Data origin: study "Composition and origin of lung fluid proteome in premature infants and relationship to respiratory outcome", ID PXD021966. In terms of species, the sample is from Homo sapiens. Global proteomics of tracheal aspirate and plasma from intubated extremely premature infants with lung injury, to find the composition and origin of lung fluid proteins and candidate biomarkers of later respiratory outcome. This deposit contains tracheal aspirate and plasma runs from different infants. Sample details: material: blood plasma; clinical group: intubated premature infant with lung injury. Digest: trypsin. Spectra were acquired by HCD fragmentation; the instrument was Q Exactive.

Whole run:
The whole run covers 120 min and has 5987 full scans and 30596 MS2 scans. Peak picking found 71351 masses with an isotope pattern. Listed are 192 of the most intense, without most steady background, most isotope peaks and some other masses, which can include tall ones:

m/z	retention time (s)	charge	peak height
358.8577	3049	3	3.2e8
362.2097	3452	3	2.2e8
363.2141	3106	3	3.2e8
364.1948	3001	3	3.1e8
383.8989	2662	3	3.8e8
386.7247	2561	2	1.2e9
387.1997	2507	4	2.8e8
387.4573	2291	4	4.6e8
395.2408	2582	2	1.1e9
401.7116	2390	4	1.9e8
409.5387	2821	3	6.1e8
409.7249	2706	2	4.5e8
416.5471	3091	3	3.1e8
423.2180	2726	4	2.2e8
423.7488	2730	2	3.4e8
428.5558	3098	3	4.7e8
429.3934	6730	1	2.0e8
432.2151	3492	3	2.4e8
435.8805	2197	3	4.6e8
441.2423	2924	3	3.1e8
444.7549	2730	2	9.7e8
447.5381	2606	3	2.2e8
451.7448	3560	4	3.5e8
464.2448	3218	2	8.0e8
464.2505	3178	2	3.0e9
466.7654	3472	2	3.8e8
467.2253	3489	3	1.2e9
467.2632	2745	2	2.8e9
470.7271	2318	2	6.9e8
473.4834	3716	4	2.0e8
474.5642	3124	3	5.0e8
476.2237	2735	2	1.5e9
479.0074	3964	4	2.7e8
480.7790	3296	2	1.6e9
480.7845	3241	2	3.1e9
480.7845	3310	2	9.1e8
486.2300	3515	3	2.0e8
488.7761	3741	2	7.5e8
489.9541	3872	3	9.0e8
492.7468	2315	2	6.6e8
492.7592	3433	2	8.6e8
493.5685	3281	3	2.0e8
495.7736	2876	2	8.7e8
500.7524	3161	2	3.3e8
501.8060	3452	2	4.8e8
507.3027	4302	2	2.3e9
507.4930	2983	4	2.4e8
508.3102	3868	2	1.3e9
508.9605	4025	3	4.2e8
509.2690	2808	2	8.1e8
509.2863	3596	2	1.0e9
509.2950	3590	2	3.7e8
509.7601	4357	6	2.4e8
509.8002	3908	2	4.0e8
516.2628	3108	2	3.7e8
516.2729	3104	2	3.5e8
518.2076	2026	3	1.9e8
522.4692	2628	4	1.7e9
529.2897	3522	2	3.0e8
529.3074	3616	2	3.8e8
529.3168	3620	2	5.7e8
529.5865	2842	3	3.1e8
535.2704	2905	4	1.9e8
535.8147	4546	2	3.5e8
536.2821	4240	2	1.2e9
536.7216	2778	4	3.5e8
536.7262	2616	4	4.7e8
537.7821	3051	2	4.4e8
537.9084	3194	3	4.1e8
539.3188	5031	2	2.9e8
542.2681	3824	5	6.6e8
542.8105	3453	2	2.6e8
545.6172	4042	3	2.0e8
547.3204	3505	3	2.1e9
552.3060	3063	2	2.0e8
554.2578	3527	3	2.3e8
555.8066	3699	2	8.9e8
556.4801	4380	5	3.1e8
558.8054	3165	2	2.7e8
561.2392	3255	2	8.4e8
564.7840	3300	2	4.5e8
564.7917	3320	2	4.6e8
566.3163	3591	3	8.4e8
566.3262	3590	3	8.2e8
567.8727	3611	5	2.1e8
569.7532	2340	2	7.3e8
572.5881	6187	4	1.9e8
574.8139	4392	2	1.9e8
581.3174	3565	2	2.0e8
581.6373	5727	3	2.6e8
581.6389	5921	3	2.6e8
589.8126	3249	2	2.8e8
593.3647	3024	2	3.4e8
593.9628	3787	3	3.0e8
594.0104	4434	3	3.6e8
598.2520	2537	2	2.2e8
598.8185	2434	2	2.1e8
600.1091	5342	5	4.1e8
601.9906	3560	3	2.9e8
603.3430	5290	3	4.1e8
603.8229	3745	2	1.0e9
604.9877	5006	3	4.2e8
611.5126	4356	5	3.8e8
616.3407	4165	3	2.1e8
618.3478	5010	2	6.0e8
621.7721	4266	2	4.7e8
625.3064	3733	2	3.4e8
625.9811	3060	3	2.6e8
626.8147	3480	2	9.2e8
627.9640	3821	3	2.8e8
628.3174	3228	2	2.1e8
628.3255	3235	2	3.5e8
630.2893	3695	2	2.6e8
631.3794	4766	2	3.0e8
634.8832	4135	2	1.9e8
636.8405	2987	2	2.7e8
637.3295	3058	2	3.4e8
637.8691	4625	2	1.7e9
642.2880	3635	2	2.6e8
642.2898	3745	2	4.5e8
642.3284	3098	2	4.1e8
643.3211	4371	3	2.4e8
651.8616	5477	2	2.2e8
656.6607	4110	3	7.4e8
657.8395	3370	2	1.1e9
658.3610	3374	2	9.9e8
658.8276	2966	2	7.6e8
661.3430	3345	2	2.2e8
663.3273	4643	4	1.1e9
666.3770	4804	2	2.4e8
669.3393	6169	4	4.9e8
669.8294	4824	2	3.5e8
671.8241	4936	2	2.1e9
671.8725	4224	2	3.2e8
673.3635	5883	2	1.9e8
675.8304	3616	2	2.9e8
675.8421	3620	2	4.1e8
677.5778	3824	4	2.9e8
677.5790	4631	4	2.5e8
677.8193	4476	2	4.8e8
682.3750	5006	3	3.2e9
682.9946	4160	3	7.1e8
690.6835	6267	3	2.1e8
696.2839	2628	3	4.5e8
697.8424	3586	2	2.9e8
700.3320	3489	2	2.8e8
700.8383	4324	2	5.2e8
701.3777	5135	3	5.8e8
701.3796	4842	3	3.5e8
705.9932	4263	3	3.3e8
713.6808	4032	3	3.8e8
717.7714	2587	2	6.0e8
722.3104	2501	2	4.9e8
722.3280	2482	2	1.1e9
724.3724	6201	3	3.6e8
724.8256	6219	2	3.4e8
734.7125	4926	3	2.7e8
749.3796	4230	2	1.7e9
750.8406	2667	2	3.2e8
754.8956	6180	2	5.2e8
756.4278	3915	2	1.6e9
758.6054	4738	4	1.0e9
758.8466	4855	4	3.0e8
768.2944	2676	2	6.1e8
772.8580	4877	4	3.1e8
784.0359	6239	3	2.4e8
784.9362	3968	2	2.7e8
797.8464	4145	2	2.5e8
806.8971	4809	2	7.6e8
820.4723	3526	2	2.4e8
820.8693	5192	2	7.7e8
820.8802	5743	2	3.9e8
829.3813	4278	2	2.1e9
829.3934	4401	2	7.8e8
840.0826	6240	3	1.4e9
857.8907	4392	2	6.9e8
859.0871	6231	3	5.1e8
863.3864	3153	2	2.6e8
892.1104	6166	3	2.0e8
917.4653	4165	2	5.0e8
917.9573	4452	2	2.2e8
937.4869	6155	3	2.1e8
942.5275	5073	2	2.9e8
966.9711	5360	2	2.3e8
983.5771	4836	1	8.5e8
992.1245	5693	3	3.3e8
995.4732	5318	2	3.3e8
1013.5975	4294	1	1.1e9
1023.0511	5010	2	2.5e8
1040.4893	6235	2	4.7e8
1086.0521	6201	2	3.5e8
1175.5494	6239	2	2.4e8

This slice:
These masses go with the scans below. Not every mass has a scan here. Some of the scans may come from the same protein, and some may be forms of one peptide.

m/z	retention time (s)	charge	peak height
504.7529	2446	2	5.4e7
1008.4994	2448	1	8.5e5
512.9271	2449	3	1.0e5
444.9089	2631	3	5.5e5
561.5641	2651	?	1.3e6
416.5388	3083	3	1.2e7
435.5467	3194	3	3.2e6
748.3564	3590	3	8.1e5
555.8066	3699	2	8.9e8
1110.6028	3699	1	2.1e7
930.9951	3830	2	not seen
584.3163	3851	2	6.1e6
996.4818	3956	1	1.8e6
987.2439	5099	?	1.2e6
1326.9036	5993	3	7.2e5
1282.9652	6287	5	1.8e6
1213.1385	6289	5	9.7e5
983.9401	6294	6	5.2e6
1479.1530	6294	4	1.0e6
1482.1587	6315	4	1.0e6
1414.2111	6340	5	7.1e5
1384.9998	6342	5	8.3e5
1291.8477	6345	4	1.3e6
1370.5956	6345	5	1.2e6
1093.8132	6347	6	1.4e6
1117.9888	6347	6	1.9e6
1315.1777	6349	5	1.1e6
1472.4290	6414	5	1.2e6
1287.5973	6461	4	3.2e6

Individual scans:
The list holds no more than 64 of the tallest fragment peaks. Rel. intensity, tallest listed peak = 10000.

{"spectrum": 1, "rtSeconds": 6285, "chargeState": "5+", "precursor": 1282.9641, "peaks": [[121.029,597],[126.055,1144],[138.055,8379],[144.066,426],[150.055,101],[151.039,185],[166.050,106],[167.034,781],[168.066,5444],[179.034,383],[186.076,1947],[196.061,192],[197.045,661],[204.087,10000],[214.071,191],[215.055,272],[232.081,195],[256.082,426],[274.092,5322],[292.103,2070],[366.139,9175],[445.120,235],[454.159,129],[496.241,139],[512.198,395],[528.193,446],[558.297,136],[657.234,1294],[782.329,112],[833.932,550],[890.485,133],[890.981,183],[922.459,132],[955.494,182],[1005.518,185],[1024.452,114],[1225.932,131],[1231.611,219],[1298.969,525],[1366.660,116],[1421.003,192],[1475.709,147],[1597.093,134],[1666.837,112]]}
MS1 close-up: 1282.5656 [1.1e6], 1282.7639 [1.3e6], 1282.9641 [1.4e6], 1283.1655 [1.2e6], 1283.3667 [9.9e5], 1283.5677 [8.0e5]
Putative IDs: no peptide assigned

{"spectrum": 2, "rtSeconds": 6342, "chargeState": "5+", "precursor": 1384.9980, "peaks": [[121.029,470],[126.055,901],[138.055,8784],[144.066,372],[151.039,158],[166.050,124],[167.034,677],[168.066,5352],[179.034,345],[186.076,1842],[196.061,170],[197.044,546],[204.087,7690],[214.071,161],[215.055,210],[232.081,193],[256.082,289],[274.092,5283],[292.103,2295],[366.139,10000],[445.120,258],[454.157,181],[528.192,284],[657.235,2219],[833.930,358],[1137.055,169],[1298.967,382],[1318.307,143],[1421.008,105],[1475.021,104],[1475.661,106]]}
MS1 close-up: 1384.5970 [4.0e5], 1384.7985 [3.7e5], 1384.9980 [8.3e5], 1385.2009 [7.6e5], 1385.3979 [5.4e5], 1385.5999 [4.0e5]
Putative IDs: not identified

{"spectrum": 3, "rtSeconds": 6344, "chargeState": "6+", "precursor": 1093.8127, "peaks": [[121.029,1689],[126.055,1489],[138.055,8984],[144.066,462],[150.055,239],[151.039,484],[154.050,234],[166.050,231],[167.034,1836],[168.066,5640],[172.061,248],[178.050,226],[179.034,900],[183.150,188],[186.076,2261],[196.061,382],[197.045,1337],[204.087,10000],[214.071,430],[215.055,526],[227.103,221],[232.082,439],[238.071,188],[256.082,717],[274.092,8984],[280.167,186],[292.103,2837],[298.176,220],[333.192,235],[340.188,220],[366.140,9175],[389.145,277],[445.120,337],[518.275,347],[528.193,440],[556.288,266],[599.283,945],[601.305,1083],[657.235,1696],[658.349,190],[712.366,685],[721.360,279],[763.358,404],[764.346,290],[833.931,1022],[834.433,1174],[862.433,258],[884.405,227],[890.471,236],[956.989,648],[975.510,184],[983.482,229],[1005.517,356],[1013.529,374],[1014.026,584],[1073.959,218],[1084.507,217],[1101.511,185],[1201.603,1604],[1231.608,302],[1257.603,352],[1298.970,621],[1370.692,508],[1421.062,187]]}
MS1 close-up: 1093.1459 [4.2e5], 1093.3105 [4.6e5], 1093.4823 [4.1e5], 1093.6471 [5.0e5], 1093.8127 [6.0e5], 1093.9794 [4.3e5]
Putative IDs: not identified

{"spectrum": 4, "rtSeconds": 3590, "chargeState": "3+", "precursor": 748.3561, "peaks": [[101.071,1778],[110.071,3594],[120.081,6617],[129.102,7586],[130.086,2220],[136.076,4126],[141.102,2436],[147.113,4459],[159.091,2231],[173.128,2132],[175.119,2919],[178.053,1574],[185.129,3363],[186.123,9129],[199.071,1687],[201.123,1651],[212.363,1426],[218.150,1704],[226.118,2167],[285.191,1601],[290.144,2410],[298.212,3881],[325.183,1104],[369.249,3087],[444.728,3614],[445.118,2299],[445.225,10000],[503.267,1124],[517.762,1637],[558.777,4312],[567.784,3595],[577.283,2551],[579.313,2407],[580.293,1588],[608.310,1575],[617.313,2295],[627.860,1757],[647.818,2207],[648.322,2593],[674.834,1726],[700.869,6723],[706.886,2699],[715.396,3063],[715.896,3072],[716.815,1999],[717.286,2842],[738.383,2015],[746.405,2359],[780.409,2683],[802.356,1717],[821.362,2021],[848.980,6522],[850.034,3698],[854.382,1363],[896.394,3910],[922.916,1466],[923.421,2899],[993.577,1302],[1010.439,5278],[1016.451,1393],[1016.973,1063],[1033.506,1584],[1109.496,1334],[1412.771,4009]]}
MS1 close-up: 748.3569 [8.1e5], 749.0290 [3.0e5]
Putative IDs: {"[Carbamidomethyl]-KLYHSEAFTVNFGDTEEAK": "20%", "KLYH[Carbamidomethyl]SEAFTVNFGDTEEAK": "10%"}
The fragments leave the site open.
Interpreted peaks for the leading candidate:
imm(H): 110.071
imm(F): 120.081
y1-18: 129.102
y1-17: 130.086
imm(Y): 136.076
b2-18^2+: 141.102
y1: 147.113
b1: 186.123
y2-17: 201.123
y2: 218.150
b9-18^2+: 558.777
b9^2+: 567.784
y5: 577.283
b10-18^2+: 608.310
b10^2+: 617.313
y8: 896.394
y9: 1010.439
b8: 1033.506
y10: 1109.496

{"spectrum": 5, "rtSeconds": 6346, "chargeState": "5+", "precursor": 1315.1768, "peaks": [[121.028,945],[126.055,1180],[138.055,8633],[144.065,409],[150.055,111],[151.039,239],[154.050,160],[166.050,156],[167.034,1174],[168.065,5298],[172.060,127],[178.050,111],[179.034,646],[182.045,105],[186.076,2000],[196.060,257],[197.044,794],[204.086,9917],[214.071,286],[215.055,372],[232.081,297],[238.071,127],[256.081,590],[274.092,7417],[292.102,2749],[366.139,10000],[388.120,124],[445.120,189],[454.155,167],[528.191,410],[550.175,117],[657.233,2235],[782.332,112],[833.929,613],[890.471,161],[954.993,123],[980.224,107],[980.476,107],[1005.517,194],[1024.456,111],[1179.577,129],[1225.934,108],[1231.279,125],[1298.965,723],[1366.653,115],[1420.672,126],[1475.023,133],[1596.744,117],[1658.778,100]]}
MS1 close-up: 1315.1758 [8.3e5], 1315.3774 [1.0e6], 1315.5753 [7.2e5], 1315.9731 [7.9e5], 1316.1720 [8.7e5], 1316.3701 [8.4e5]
Putative IDs: no peptide assigned

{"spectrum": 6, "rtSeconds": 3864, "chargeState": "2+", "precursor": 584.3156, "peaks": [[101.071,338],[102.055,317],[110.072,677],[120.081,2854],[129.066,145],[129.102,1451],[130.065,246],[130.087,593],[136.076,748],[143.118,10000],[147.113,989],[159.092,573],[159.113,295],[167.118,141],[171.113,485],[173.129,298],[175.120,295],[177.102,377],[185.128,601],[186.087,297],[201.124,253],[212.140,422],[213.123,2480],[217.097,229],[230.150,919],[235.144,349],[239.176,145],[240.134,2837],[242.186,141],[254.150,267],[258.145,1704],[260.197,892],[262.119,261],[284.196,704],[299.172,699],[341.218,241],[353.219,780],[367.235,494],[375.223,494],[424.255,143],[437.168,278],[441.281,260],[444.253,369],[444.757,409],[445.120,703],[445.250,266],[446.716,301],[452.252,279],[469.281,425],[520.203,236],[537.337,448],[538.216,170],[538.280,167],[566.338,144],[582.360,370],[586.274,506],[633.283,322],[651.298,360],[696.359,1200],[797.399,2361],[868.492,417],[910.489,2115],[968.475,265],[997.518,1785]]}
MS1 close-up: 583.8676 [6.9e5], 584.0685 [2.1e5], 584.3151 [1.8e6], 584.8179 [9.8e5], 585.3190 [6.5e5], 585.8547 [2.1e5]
Putative IDs: {"[Carbamidomethyl]-LSITGTYDLK": "85%"}
Interpreted peaks:
y1-18: 129.102
y1-17: 130.087
imm(Y): 136.076
a1: 143.118
y1: 147.113
b1: 171.113
internal-SI-28: 173.129
internal-SI: 201.124
a2: 230.150
b2-18: 240.134
y2-18: 242.186
b2: 258.145
y2: 260.197
b3-18: 353.219
y3: 375.223
internal-GTYD: 437.168
y4: 538.280
y6: 696.359
y7: 797.399
y8: 910.489
y9: 997.518

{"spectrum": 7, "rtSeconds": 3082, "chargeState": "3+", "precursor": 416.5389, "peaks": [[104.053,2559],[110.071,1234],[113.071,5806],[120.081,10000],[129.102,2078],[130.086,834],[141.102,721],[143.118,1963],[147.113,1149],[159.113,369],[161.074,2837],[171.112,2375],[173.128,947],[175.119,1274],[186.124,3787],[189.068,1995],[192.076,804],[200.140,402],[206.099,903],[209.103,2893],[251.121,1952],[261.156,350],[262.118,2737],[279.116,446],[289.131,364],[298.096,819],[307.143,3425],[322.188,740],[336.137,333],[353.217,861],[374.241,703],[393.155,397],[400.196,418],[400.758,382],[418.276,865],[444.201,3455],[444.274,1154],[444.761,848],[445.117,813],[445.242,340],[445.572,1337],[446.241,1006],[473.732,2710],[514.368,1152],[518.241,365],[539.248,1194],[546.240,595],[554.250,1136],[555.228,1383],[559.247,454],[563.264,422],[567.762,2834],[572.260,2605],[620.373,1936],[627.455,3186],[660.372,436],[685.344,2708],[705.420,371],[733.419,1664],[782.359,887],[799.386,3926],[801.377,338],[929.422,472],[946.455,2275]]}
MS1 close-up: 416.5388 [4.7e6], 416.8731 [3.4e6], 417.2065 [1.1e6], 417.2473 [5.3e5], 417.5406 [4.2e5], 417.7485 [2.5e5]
Putative IDs: {"LGMFNIQHC[Carbamidomethyl]K": "99%"}
Interpreted peaks:
imm(M): 104.053
imm(H): 110.071
imm(F): 120.081
y1-18: 129.102
y1-17: 130.086
a2: 143.118
y1: 147.113
internal-GM-28: 161.074
b2: 171.112
internal-GM: 189.068
internal-MF-28: 251.121
internal-FN: 262.118
internal-MF: 279.116
y2-18: 289.131
internal-HC[Carbamidomethyl]: 298.096
y2: 307.143
internal-GMF: 336.137
internal-MFN: 393.155
y6^2+: 400.196
y3: 444.201
y7^2+: 473.732
y8^2+: 539.248
b5-17: 546.240
y4-18: 554.250
y4-17: 555.228
y9-17^2+: 559.247
b5: 563.264
y9^2+: 567.762
y4: 572.260
y5: 685.344
y6-17: 782.359
y6: 799.386
y7-17: 929.422
y7: 946.455

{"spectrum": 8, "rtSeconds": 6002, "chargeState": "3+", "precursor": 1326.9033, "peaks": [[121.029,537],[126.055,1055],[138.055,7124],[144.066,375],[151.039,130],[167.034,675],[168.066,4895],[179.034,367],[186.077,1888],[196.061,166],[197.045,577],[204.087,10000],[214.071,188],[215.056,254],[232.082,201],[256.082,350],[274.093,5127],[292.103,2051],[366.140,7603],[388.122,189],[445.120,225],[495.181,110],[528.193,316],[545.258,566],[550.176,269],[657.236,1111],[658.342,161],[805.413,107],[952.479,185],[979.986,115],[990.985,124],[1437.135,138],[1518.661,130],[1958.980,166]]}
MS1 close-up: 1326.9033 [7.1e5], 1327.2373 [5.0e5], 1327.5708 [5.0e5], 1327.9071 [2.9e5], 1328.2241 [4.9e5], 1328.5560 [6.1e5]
Putative IDs: unknown

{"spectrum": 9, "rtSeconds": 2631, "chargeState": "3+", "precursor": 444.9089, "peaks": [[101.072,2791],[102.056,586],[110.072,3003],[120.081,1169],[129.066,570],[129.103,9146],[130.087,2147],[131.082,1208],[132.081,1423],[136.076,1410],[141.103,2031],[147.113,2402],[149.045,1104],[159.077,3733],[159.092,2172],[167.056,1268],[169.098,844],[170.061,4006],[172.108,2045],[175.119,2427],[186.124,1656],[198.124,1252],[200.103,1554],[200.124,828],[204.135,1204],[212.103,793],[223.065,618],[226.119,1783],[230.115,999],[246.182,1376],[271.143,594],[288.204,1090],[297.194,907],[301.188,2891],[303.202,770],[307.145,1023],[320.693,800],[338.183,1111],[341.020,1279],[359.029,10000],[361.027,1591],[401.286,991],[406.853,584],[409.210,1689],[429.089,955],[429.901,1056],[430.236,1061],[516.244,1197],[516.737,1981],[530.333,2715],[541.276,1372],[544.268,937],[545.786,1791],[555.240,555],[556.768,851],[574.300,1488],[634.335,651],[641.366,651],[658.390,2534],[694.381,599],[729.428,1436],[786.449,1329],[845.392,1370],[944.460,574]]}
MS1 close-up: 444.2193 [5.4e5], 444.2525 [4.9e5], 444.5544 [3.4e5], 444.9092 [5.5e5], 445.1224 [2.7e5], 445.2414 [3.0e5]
Putative IDs: {"GKWE[Carbamidomethyl]RPFEVK": "20%", "GKWERPFE[Carbamidomethyl]VK": "20%"}
The fragments leave the site open.
Interpreted peaks for the leading candidate:
imm(E): 102.056
imm(F): 120.081
y1-18: 129.103
y1-17: 130.087
y1: 147.113
imm(W): 159.092
b2-17: 169.098
b2: 186.124
y2: 246.182
b8^2+: 544.268
y8^2+: 574.300

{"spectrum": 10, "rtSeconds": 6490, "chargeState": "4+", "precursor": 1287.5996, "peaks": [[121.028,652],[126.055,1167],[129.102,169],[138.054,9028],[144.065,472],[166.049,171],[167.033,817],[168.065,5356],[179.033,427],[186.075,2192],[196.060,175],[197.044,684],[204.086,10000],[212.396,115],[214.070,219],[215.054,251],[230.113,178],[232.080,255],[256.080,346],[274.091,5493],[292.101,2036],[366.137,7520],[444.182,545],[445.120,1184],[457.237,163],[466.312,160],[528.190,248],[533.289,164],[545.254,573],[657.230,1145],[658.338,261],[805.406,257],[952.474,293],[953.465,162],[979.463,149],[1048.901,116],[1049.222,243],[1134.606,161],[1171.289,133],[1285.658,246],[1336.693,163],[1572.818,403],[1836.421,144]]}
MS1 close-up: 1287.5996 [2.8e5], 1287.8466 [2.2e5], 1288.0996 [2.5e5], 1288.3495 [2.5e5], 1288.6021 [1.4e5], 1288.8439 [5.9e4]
Putative IDs: unknown

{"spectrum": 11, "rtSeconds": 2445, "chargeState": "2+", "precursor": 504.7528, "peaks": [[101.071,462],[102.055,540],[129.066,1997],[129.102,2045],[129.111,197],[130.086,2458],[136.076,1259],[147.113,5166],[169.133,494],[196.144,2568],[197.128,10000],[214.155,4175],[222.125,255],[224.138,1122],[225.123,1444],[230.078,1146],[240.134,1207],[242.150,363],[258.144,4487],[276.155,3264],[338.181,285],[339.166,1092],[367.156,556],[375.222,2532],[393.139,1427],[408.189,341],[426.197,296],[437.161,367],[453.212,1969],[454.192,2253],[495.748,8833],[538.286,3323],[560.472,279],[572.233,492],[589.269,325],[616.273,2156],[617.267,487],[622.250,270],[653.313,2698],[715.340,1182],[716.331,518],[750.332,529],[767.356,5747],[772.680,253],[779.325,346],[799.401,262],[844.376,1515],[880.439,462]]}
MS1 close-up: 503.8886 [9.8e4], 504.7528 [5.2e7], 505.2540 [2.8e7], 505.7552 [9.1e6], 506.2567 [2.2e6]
Putative IDs: {"QINDYVEK": "99%"}
Interpreted peaks:
a1: 101.071
imm(E): 102.055
y1-18: 129.102
y1-17: 130.086
imm(Y): 136.076
y1: 147.113
a2: 214.155
b2-18: 224.138
b2-17: 225.123
internal-ND: 230.078
b2: 242.150
y2-18: 258.144
y2: 276.155
b3-18: 338.181
b3-17: 339.166
y3: 375.222
internal-NDY: 393.139
b4-18: 453.212
b4-17: 454.192
prec-18^2+: 495.748
y4: 538.286
b5-18: 616.273
y5: 653.313
b6-18: 715.340
y6-17: 750.332
y6: 767.356
b7-18: 844.376
y7: 880.439

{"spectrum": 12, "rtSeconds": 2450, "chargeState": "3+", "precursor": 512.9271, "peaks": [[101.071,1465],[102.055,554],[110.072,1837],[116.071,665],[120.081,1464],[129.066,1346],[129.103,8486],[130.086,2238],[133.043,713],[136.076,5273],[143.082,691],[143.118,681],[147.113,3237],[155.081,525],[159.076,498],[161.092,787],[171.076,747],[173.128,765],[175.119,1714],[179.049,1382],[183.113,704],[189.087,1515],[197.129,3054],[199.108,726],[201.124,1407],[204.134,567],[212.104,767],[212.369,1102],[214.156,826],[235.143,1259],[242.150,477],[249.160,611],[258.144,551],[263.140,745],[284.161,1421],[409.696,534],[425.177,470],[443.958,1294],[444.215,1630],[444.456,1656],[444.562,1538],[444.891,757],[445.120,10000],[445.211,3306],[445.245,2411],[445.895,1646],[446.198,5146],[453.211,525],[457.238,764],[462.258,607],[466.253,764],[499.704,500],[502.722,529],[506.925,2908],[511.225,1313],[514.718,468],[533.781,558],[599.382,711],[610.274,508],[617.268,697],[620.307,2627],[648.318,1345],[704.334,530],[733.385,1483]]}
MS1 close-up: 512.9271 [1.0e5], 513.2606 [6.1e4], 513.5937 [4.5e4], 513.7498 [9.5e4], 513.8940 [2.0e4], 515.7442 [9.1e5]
Putative IDs: {"QINDYVE[Carbamidomethyl]KGTQGK": "25%", "QINDYVEK[Carbamidomethyl]GTQGK": "10%"}
The fragments leave the site open.
Interpreted peaks for the leading candidate:
a1: 101.071
y1-18: 129.103
y1-17: 130.086
imm(Y): 136.076
y1: 147.113
y2: 204.134
a2: 214.156
b2: 242.150
b4-18: 453.211
prec-18^3+: 506.925
y9^2+: 533.781
b5-17: 617.268
y11^2+: 648.318

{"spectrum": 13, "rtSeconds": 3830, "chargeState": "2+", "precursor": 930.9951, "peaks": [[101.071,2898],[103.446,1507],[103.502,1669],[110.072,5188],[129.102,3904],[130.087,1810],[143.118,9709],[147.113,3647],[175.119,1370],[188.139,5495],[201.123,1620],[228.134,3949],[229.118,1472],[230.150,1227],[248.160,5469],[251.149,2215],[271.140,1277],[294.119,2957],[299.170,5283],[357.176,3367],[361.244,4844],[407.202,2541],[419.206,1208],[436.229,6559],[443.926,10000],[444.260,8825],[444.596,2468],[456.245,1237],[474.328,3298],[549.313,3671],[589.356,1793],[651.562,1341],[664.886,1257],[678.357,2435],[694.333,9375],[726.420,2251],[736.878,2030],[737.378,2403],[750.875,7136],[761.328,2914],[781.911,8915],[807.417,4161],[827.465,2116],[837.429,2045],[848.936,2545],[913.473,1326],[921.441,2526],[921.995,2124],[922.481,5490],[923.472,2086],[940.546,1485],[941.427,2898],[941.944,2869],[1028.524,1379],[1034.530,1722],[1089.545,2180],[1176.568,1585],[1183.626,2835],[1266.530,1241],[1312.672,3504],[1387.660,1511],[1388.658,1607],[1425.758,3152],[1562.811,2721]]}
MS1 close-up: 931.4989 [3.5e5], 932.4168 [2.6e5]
Putative IDs: {"[Carbamidomethyl]-LQHLENELTHDIITK": "70%"}
Interpreted peaks:
imm(Q): 101.071
imm(H): 110.072
y1-18: 129.102
y1-17: 130.087
a1: 143.118
y1: 147.113
internal-DI-28: 201.123
internal-DI: 229.118
y2-18: 230.150
y2: 248.160
internal-HL: 251.149
b2: 299.170
internal-LEN: 357.176
y3: 361.244
b3-17: 419.206
b3: 436.229
y4: 474.328
b4: 549.313
y5: 589.356
b5: 678.357
b11^2+: 694.333
y6: 726.420
b12^2+: 750.875
y13^2+: 781.911
b13^2+: 807.417
y7: 827.465
y14-17^2+: 837.429
b14-18^2+: 848.936
b7: 921.441
prec-18^2+: 921.995
prec-17^2+: 922.481
y8: 940.546
b8: 1034.530
y10: 1183.626
y11: 1312.672
b11: 1387.660
b11 M+1: 1388.658
y12: 1425.758
y13: 1562.811

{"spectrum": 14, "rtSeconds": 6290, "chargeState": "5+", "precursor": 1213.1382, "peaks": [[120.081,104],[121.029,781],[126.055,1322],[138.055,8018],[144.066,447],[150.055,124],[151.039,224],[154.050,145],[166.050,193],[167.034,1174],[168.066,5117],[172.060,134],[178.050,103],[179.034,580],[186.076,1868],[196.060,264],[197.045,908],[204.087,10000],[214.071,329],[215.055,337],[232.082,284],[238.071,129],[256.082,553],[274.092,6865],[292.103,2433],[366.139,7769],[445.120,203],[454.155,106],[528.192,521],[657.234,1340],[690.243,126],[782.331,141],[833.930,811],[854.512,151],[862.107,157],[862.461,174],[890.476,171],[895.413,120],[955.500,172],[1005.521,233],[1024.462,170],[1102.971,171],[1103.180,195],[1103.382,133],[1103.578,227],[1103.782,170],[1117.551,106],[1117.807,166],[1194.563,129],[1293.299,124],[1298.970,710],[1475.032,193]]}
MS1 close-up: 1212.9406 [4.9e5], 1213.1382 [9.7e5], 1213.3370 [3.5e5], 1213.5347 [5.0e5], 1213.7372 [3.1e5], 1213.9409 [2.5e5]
Putative IDs: no confident match

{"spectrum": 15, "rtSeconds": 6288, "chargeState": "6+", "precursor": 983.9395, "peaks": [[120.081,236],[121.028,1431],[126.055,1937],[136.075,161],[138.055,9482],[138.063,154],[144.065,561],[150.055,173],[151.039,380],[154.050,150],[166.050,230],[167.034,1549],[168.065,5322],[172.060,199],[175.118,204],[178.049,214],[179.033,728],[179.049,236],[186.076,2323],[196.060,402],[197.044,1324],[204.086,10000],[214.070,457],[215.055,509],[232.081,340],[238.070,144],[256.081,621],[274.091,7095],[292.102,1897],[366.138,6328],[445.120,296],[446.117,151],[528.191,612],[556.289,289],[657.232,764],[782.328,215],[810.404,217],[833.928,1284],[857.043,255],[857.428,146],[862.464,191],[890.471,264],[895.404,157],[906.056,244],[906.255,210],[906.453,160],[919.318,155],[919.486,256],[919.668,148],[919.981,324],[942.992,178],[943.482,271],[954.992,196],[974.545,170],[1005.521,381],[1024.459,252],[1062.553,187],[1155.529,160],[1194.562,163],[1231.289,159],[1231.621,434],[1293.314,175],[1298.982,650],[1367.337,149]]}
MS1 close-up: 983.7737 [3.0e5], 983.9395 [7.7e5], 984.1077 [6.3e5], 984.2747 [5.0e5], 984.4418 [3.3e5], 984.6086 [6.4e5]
Putative IDs: unidentified

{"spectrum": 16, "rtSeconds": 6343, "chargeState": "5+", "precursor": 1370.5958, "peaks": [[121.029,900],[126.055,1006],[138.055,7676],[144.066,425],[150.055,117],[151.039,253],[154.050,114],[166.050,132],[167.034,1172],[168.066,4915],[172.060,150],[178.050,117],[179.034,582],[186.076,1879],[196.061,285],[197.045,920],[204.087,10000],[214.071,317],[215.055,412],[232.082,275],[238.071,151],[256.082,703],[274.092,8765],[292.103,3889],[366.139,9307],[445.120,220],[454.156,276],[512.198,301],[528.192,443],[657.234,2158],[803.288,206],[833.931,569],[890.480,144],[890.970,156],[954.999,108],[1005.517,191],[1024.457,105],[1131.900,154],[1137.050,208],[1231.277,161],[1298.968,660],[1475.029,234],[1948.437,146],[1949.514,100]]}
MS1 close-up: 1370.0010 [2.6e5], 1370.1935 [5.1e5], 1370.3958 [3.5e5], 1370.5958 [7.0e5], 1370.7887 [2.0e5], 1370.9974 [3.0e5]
Putative IDs: no reliable match

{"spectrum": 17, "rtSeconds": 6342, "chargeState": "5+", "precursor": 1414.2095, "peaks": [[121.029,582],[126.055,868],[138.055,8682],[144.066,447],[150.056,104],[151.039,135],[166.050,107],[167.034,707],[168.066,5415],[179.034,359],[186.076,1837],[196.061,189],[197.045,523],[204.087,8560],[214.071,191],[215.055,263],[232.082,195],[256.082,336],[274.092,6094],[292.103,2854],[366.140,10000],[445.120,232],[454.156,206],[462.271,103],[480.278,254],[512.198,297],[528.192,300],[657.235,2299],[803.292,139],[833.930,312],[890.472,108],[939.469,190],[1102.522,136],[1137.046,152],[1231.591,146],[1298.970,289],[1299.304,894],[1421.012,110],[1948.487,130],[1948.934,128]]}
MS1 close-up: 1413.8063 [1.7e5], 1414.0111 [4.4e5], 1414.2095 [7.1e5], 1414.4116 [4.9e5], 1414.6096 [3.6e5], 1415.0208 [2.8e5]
Putative IDs: none found

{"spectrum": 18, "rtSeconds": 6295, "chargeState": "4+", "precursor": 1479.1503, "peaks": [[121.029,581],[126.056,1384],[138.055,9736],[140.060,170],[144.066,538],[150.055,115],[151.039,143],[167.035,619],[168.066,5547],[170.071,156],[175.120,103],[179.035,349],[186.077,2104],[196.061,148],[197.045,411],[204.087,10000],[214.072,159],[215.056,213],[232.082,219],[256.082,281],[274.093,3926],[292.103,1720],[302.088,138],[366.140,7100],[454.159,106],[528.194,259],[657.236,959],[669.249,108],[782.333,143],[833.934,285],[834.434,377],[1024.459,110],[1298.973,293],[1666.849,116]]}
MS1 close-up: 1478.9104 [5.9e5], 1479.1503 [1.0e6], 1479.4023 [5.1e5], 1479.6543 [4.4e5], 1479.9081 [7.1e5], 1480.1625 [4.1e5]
Putative IDs: unknown

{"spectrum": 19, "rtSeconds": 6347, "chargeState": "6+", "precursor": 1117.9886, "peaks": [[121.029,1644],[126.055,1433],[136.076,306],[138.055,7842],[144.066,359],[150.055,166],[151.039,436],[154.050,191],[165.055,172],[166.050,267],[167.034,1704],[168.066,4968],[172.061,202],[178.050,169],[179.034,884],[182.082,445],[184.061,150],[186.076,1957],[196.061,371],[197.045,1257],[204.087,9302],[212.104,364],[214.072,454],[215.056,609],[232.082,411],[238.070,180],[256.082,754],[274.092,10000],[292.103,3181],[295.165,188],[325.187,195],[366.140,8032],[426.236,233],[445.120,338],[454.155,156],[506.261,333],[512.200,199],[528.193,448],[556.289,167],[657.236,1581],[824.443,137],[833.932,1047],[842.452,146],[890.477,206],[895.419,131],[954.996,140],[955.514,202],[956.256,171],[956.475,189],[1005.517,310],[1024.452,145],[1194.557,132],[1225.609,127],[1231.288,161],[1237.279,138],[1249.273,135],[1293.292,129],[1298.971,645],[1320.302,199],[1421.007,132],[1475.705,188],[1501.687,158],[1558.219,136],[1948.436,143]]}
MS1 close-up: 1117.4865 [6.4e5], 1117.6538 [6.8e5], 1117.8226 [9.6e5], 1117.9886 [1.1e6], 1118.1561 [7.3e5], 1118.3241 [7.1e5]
Putative IDs: {"ADTHDEILEGLNFNLTEIPEAQIHEGFQELLR, glycosylated (about 3010 Da of glycan, composition uncertain), taking the precursor as the M+1 isotope peak": "90%"}
Interpreted peaks:
HexNAc fragment oxonium: 138.055
HexNAc fragment oxonium: 144.066
HexNAc-2H2O oxonium: 168.066
HexNAc-H2O oxonium: 186.076
HexNAc oxonium: 204.087
HexHexNAc oxonium: 366.140
HexHexNAcFuc oxonium: 512.200
Hex2HexNAc oxonium: 528.193
y14^3+: 556.289
y14^2+: 833.932
y15^2+: 890.477
b8: 895.419
y16^2+: 954.996
y17^2+: 1005.517
b9: 1024.452
b11: 1194.557
Y0^3+: 1231.288
Y1^3+: 1298.971

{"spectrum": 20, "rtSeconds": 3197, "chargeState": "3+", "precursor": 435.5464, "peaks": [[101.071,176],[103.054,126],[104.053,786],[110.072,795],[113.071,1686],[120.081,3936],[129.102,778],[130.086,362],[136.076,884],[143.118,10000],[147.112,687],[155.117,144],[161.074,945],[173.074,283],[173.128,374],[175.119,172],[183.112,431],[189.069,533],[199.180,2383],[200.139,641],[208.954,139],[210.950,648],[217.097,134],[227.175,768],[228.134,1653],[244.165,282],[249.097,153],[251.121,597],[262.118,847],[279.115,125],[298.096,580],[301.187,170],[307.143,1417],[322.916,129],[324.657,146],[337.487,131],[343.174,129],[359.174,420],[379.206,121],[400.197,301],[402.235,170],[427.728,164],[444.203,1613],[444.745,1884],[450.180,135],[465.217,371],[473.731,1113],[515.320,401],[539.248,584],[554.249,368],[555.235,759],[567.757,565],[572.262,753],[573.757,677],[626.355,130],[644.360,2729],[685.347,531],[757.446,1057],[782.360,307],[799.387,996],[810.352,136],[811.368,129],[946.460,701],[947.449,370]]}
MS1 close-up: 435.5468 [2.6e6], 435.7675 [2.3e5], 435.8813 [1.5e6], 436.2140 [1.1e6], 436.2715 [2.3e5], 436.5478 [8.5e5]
Against scan 7, the neutral mass is about 57.02 Da heavier. Shared peaks include that scan's y4, y5, y6, y6^2+, y7, y7^2+, y8^2+ and y9^2+. Shifted by that mass: scan 7's b2 to 228.134.
Putative IDs: {"[Carbamidomethyl]-LGMFNIQHC[Carbamidomethyl]K": "85%"}
Interpreted peaks:
imm(Q): 101.071
imm(M): 104.053
imm(H): 110.072
imm(F): 120.081
y1-18: 129.102
y1-17: 130.086
a1: 143.118
y1: 147.112
internal-GM-28: 161.074
internal-GM: 189.069
a2: 200.139
b2: 228.134
internal-MF-28: 251.121
internal-FN: 262.118
internal-MF: 279.115
internal-HC[Carbamidomethyl]: 298.096
y2: 307.143
y5^2+: 343.174
b3: 359.174
internal-IQH: 379.206
y6^2+: 400.197
y3: 444.203
internal-GMFN: 450.180
y7-17^2+: 465.217
y7^2+: 473.731
y8^2+: 539.248
y4-18: 554.249
y4-17: 555.235
y9^2+: 567.757
y4: 572.262
y5: 685.347
y6-17: 782.360
y6: 799.387
y7: 946.460

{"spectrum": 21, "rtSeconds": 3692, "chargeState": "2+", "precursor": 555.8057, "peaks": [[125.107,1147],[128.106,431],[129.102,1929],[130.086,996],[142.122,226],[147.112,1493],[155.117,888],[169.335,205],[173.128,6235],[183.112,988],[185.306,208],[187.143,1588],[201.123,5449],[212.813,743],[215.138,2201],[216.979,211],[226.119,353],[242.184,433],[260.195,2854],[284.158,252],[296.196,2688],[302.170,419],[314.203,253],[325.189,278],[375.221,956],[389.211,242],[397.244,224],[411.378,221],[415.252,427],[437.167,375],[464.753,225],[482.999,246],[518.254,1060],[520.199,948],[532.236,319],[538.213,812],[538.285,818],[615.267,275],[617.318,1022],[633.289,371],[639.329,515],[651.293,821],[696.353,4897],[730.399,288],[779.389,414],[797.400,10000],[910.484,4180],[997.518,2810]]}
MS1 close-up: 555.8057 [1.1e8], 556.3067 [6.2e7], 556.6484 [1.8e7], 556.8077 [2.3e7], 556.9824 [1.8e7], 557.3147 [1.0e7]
Relative to scan 6, the neutral mass is about 57.02 Da lighter. Shared peaks include scan 6's y1, y2, y3, y4, y6, y7, y8 and y9. Shifted by that mass: scan 6's b2 to 201.123.
Putative IDs: {"LSITGTYDLK": "99%"}
Interpreted peaks:
y1-18: 129.102
y1-17: 130.086
y1: 147.112
a2: 173.128
b2-18: 183.112
internal-IT-28: 187.143
b2: 201.123
internal-IT: 215.138
y2-18: 242.184
y2: 260.195
internal-SIT-18: 284.158
b3-18: 296.196
internal-SIT: 302.170
b3: 314.203
y3: 375.221
b4-18: 397.244
b4: 415.252
internal-GTYD: 437.167
y4: 538.285
y5: 639.329
y6: 696.353
y7-18: 779.389
y7: 797.400
y8: 910.484
y9: 997.518

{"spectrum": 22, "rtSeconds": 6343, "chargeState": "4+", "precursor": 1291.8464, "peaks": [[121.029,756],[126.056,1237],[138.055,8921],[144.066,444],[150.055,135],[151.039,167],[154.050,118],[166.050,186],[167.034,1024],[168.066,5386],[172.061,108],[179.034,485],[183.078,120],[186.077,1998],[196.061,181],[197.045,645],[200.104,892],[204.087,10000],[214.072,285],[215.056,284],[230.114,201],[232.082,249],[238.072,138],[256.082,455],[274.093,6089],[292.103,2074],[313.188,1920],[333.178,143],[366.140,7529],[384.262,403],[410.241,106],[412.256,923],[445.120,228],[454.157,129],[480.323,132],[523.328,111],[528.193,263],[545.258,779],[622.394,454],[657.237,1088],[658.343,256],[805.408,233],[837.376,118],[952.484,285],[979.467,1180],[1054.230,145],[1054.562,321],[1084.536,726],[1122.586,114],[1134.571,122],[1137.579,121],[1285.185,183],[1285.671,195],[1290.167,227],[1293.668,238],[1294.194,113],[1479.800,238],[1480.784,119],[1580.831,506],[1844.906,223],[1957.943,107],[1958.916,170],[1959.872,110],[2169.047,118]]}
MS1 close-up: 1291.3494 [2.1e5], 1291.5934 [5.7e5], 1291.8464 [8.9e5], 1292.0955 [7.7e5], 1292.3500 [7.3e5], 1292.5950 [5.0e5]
Putative IDs: none found

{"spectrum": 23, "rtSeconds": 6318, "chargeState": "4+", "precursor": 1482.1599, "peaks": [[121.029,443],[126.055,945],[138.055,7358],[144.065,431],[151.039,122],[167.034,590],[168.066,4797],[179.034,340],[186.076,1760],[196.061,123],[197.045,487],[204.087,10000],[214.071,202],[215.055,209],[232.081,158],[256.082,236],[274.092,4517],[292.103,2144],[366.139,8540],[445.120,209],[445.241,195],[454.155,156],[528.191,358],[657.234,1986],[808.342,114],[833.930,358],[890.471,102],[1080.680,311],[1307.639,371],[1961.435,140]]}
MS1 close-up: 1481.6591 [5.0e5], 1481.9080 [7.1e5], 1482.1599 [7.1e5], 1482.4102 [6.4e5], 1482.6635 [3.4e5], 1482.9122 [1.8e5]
Putative IDs: no confident match

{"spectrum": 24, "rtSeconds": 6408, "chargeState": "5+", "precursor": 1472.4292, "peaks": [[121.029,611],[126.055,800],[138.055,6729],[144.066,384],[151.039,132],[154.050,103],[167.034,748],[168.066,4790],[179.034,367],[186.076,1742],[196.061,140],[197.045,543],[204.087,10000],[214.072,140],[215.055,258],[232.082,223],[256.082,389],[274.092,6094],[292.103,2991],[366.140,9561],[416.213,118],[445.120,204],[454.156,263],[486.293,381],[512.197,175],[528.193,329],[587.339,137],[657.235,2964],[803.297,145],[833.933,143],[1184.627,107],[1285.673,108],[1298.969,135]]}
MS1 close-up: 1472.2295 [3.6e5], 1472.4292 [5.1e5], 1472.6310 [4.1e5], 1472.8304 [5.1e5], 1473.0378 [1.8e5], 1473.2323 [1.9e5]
Putative IDs: not identified

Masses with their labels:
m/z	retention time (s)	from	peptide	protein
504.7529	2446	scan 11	QINDYVEK	SERPINA1
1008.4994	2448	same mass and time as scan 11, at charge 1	QINDYVEK	SERPINA1
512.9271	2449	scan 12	QINDYVE[Carbamidomethyl]KGTQGK (only a guess)	SERPINA1, if the peptide is right
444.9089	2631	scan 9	GKWE[Carbamidomethyl]RPFEVK (only a guess)	SERPINA1, if the peptide is right
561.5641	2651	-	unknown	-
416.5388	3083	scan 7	LGMFNIQHC[Carbamidomethyl]K	SERPINA1
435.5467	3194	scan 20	[Carbamidomethyl]-LGMFNIQHC[Carbamidomethyl]K	SERPINA1
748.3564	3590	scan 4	[Carbamidomethyl]-KLYHSEAFTVNFGDTEEAK (only a guess)	SERPINA1, if the peptide is right
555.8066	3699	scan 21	LSITGTYDLK	SERPINA1
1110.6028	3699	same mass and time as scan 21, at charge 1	LSITGTYDLK	SERPINA1
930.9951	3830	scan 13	[Carbamidomethyl]-LQHLENELTHDIITK (uncertain)	SERPINA1, if the peptide is right
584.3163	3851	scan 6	[Carbamidomethyl]-LSITGTYDLK	SERPINA1
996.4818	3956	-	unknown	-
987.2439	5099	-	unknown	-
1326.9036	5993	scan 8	unknown	-
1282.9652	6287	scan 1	unknown	-
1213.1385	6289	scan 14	unknown	-
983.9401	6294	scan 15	unknown	-
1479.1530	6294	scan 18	unknown	-
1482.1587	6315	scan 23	unknown	-
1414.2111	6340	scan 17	unknown	-
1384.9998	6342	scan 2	unknown	-
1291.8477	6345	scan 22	unknown	-
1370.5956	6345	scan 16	unknown	-
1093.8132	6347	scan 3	unknown	-
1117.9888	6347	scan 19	ADTHDEILEGLNFNLTEIPEAQIHEGFQELLR, glycosylated (about 3010 Da of glycan, composition uncertain), taking the precursor as the M+1 isotope peak	SERPINA1
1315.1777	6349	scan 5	unknown	-
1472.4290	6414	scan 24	unknown	-
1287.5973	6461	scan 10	unknown	-

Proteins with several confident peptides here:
- Scans 6, 7, 11, 19, 20 and 21: 4 peptides of Alpha-1-antitrypsin (SERPINA1, P01009). These scans cover residues 94-125, 180-187, 248-257 and 315-324 of its 418 residues. Scans 4, 9, 12 and 13 may belong here too.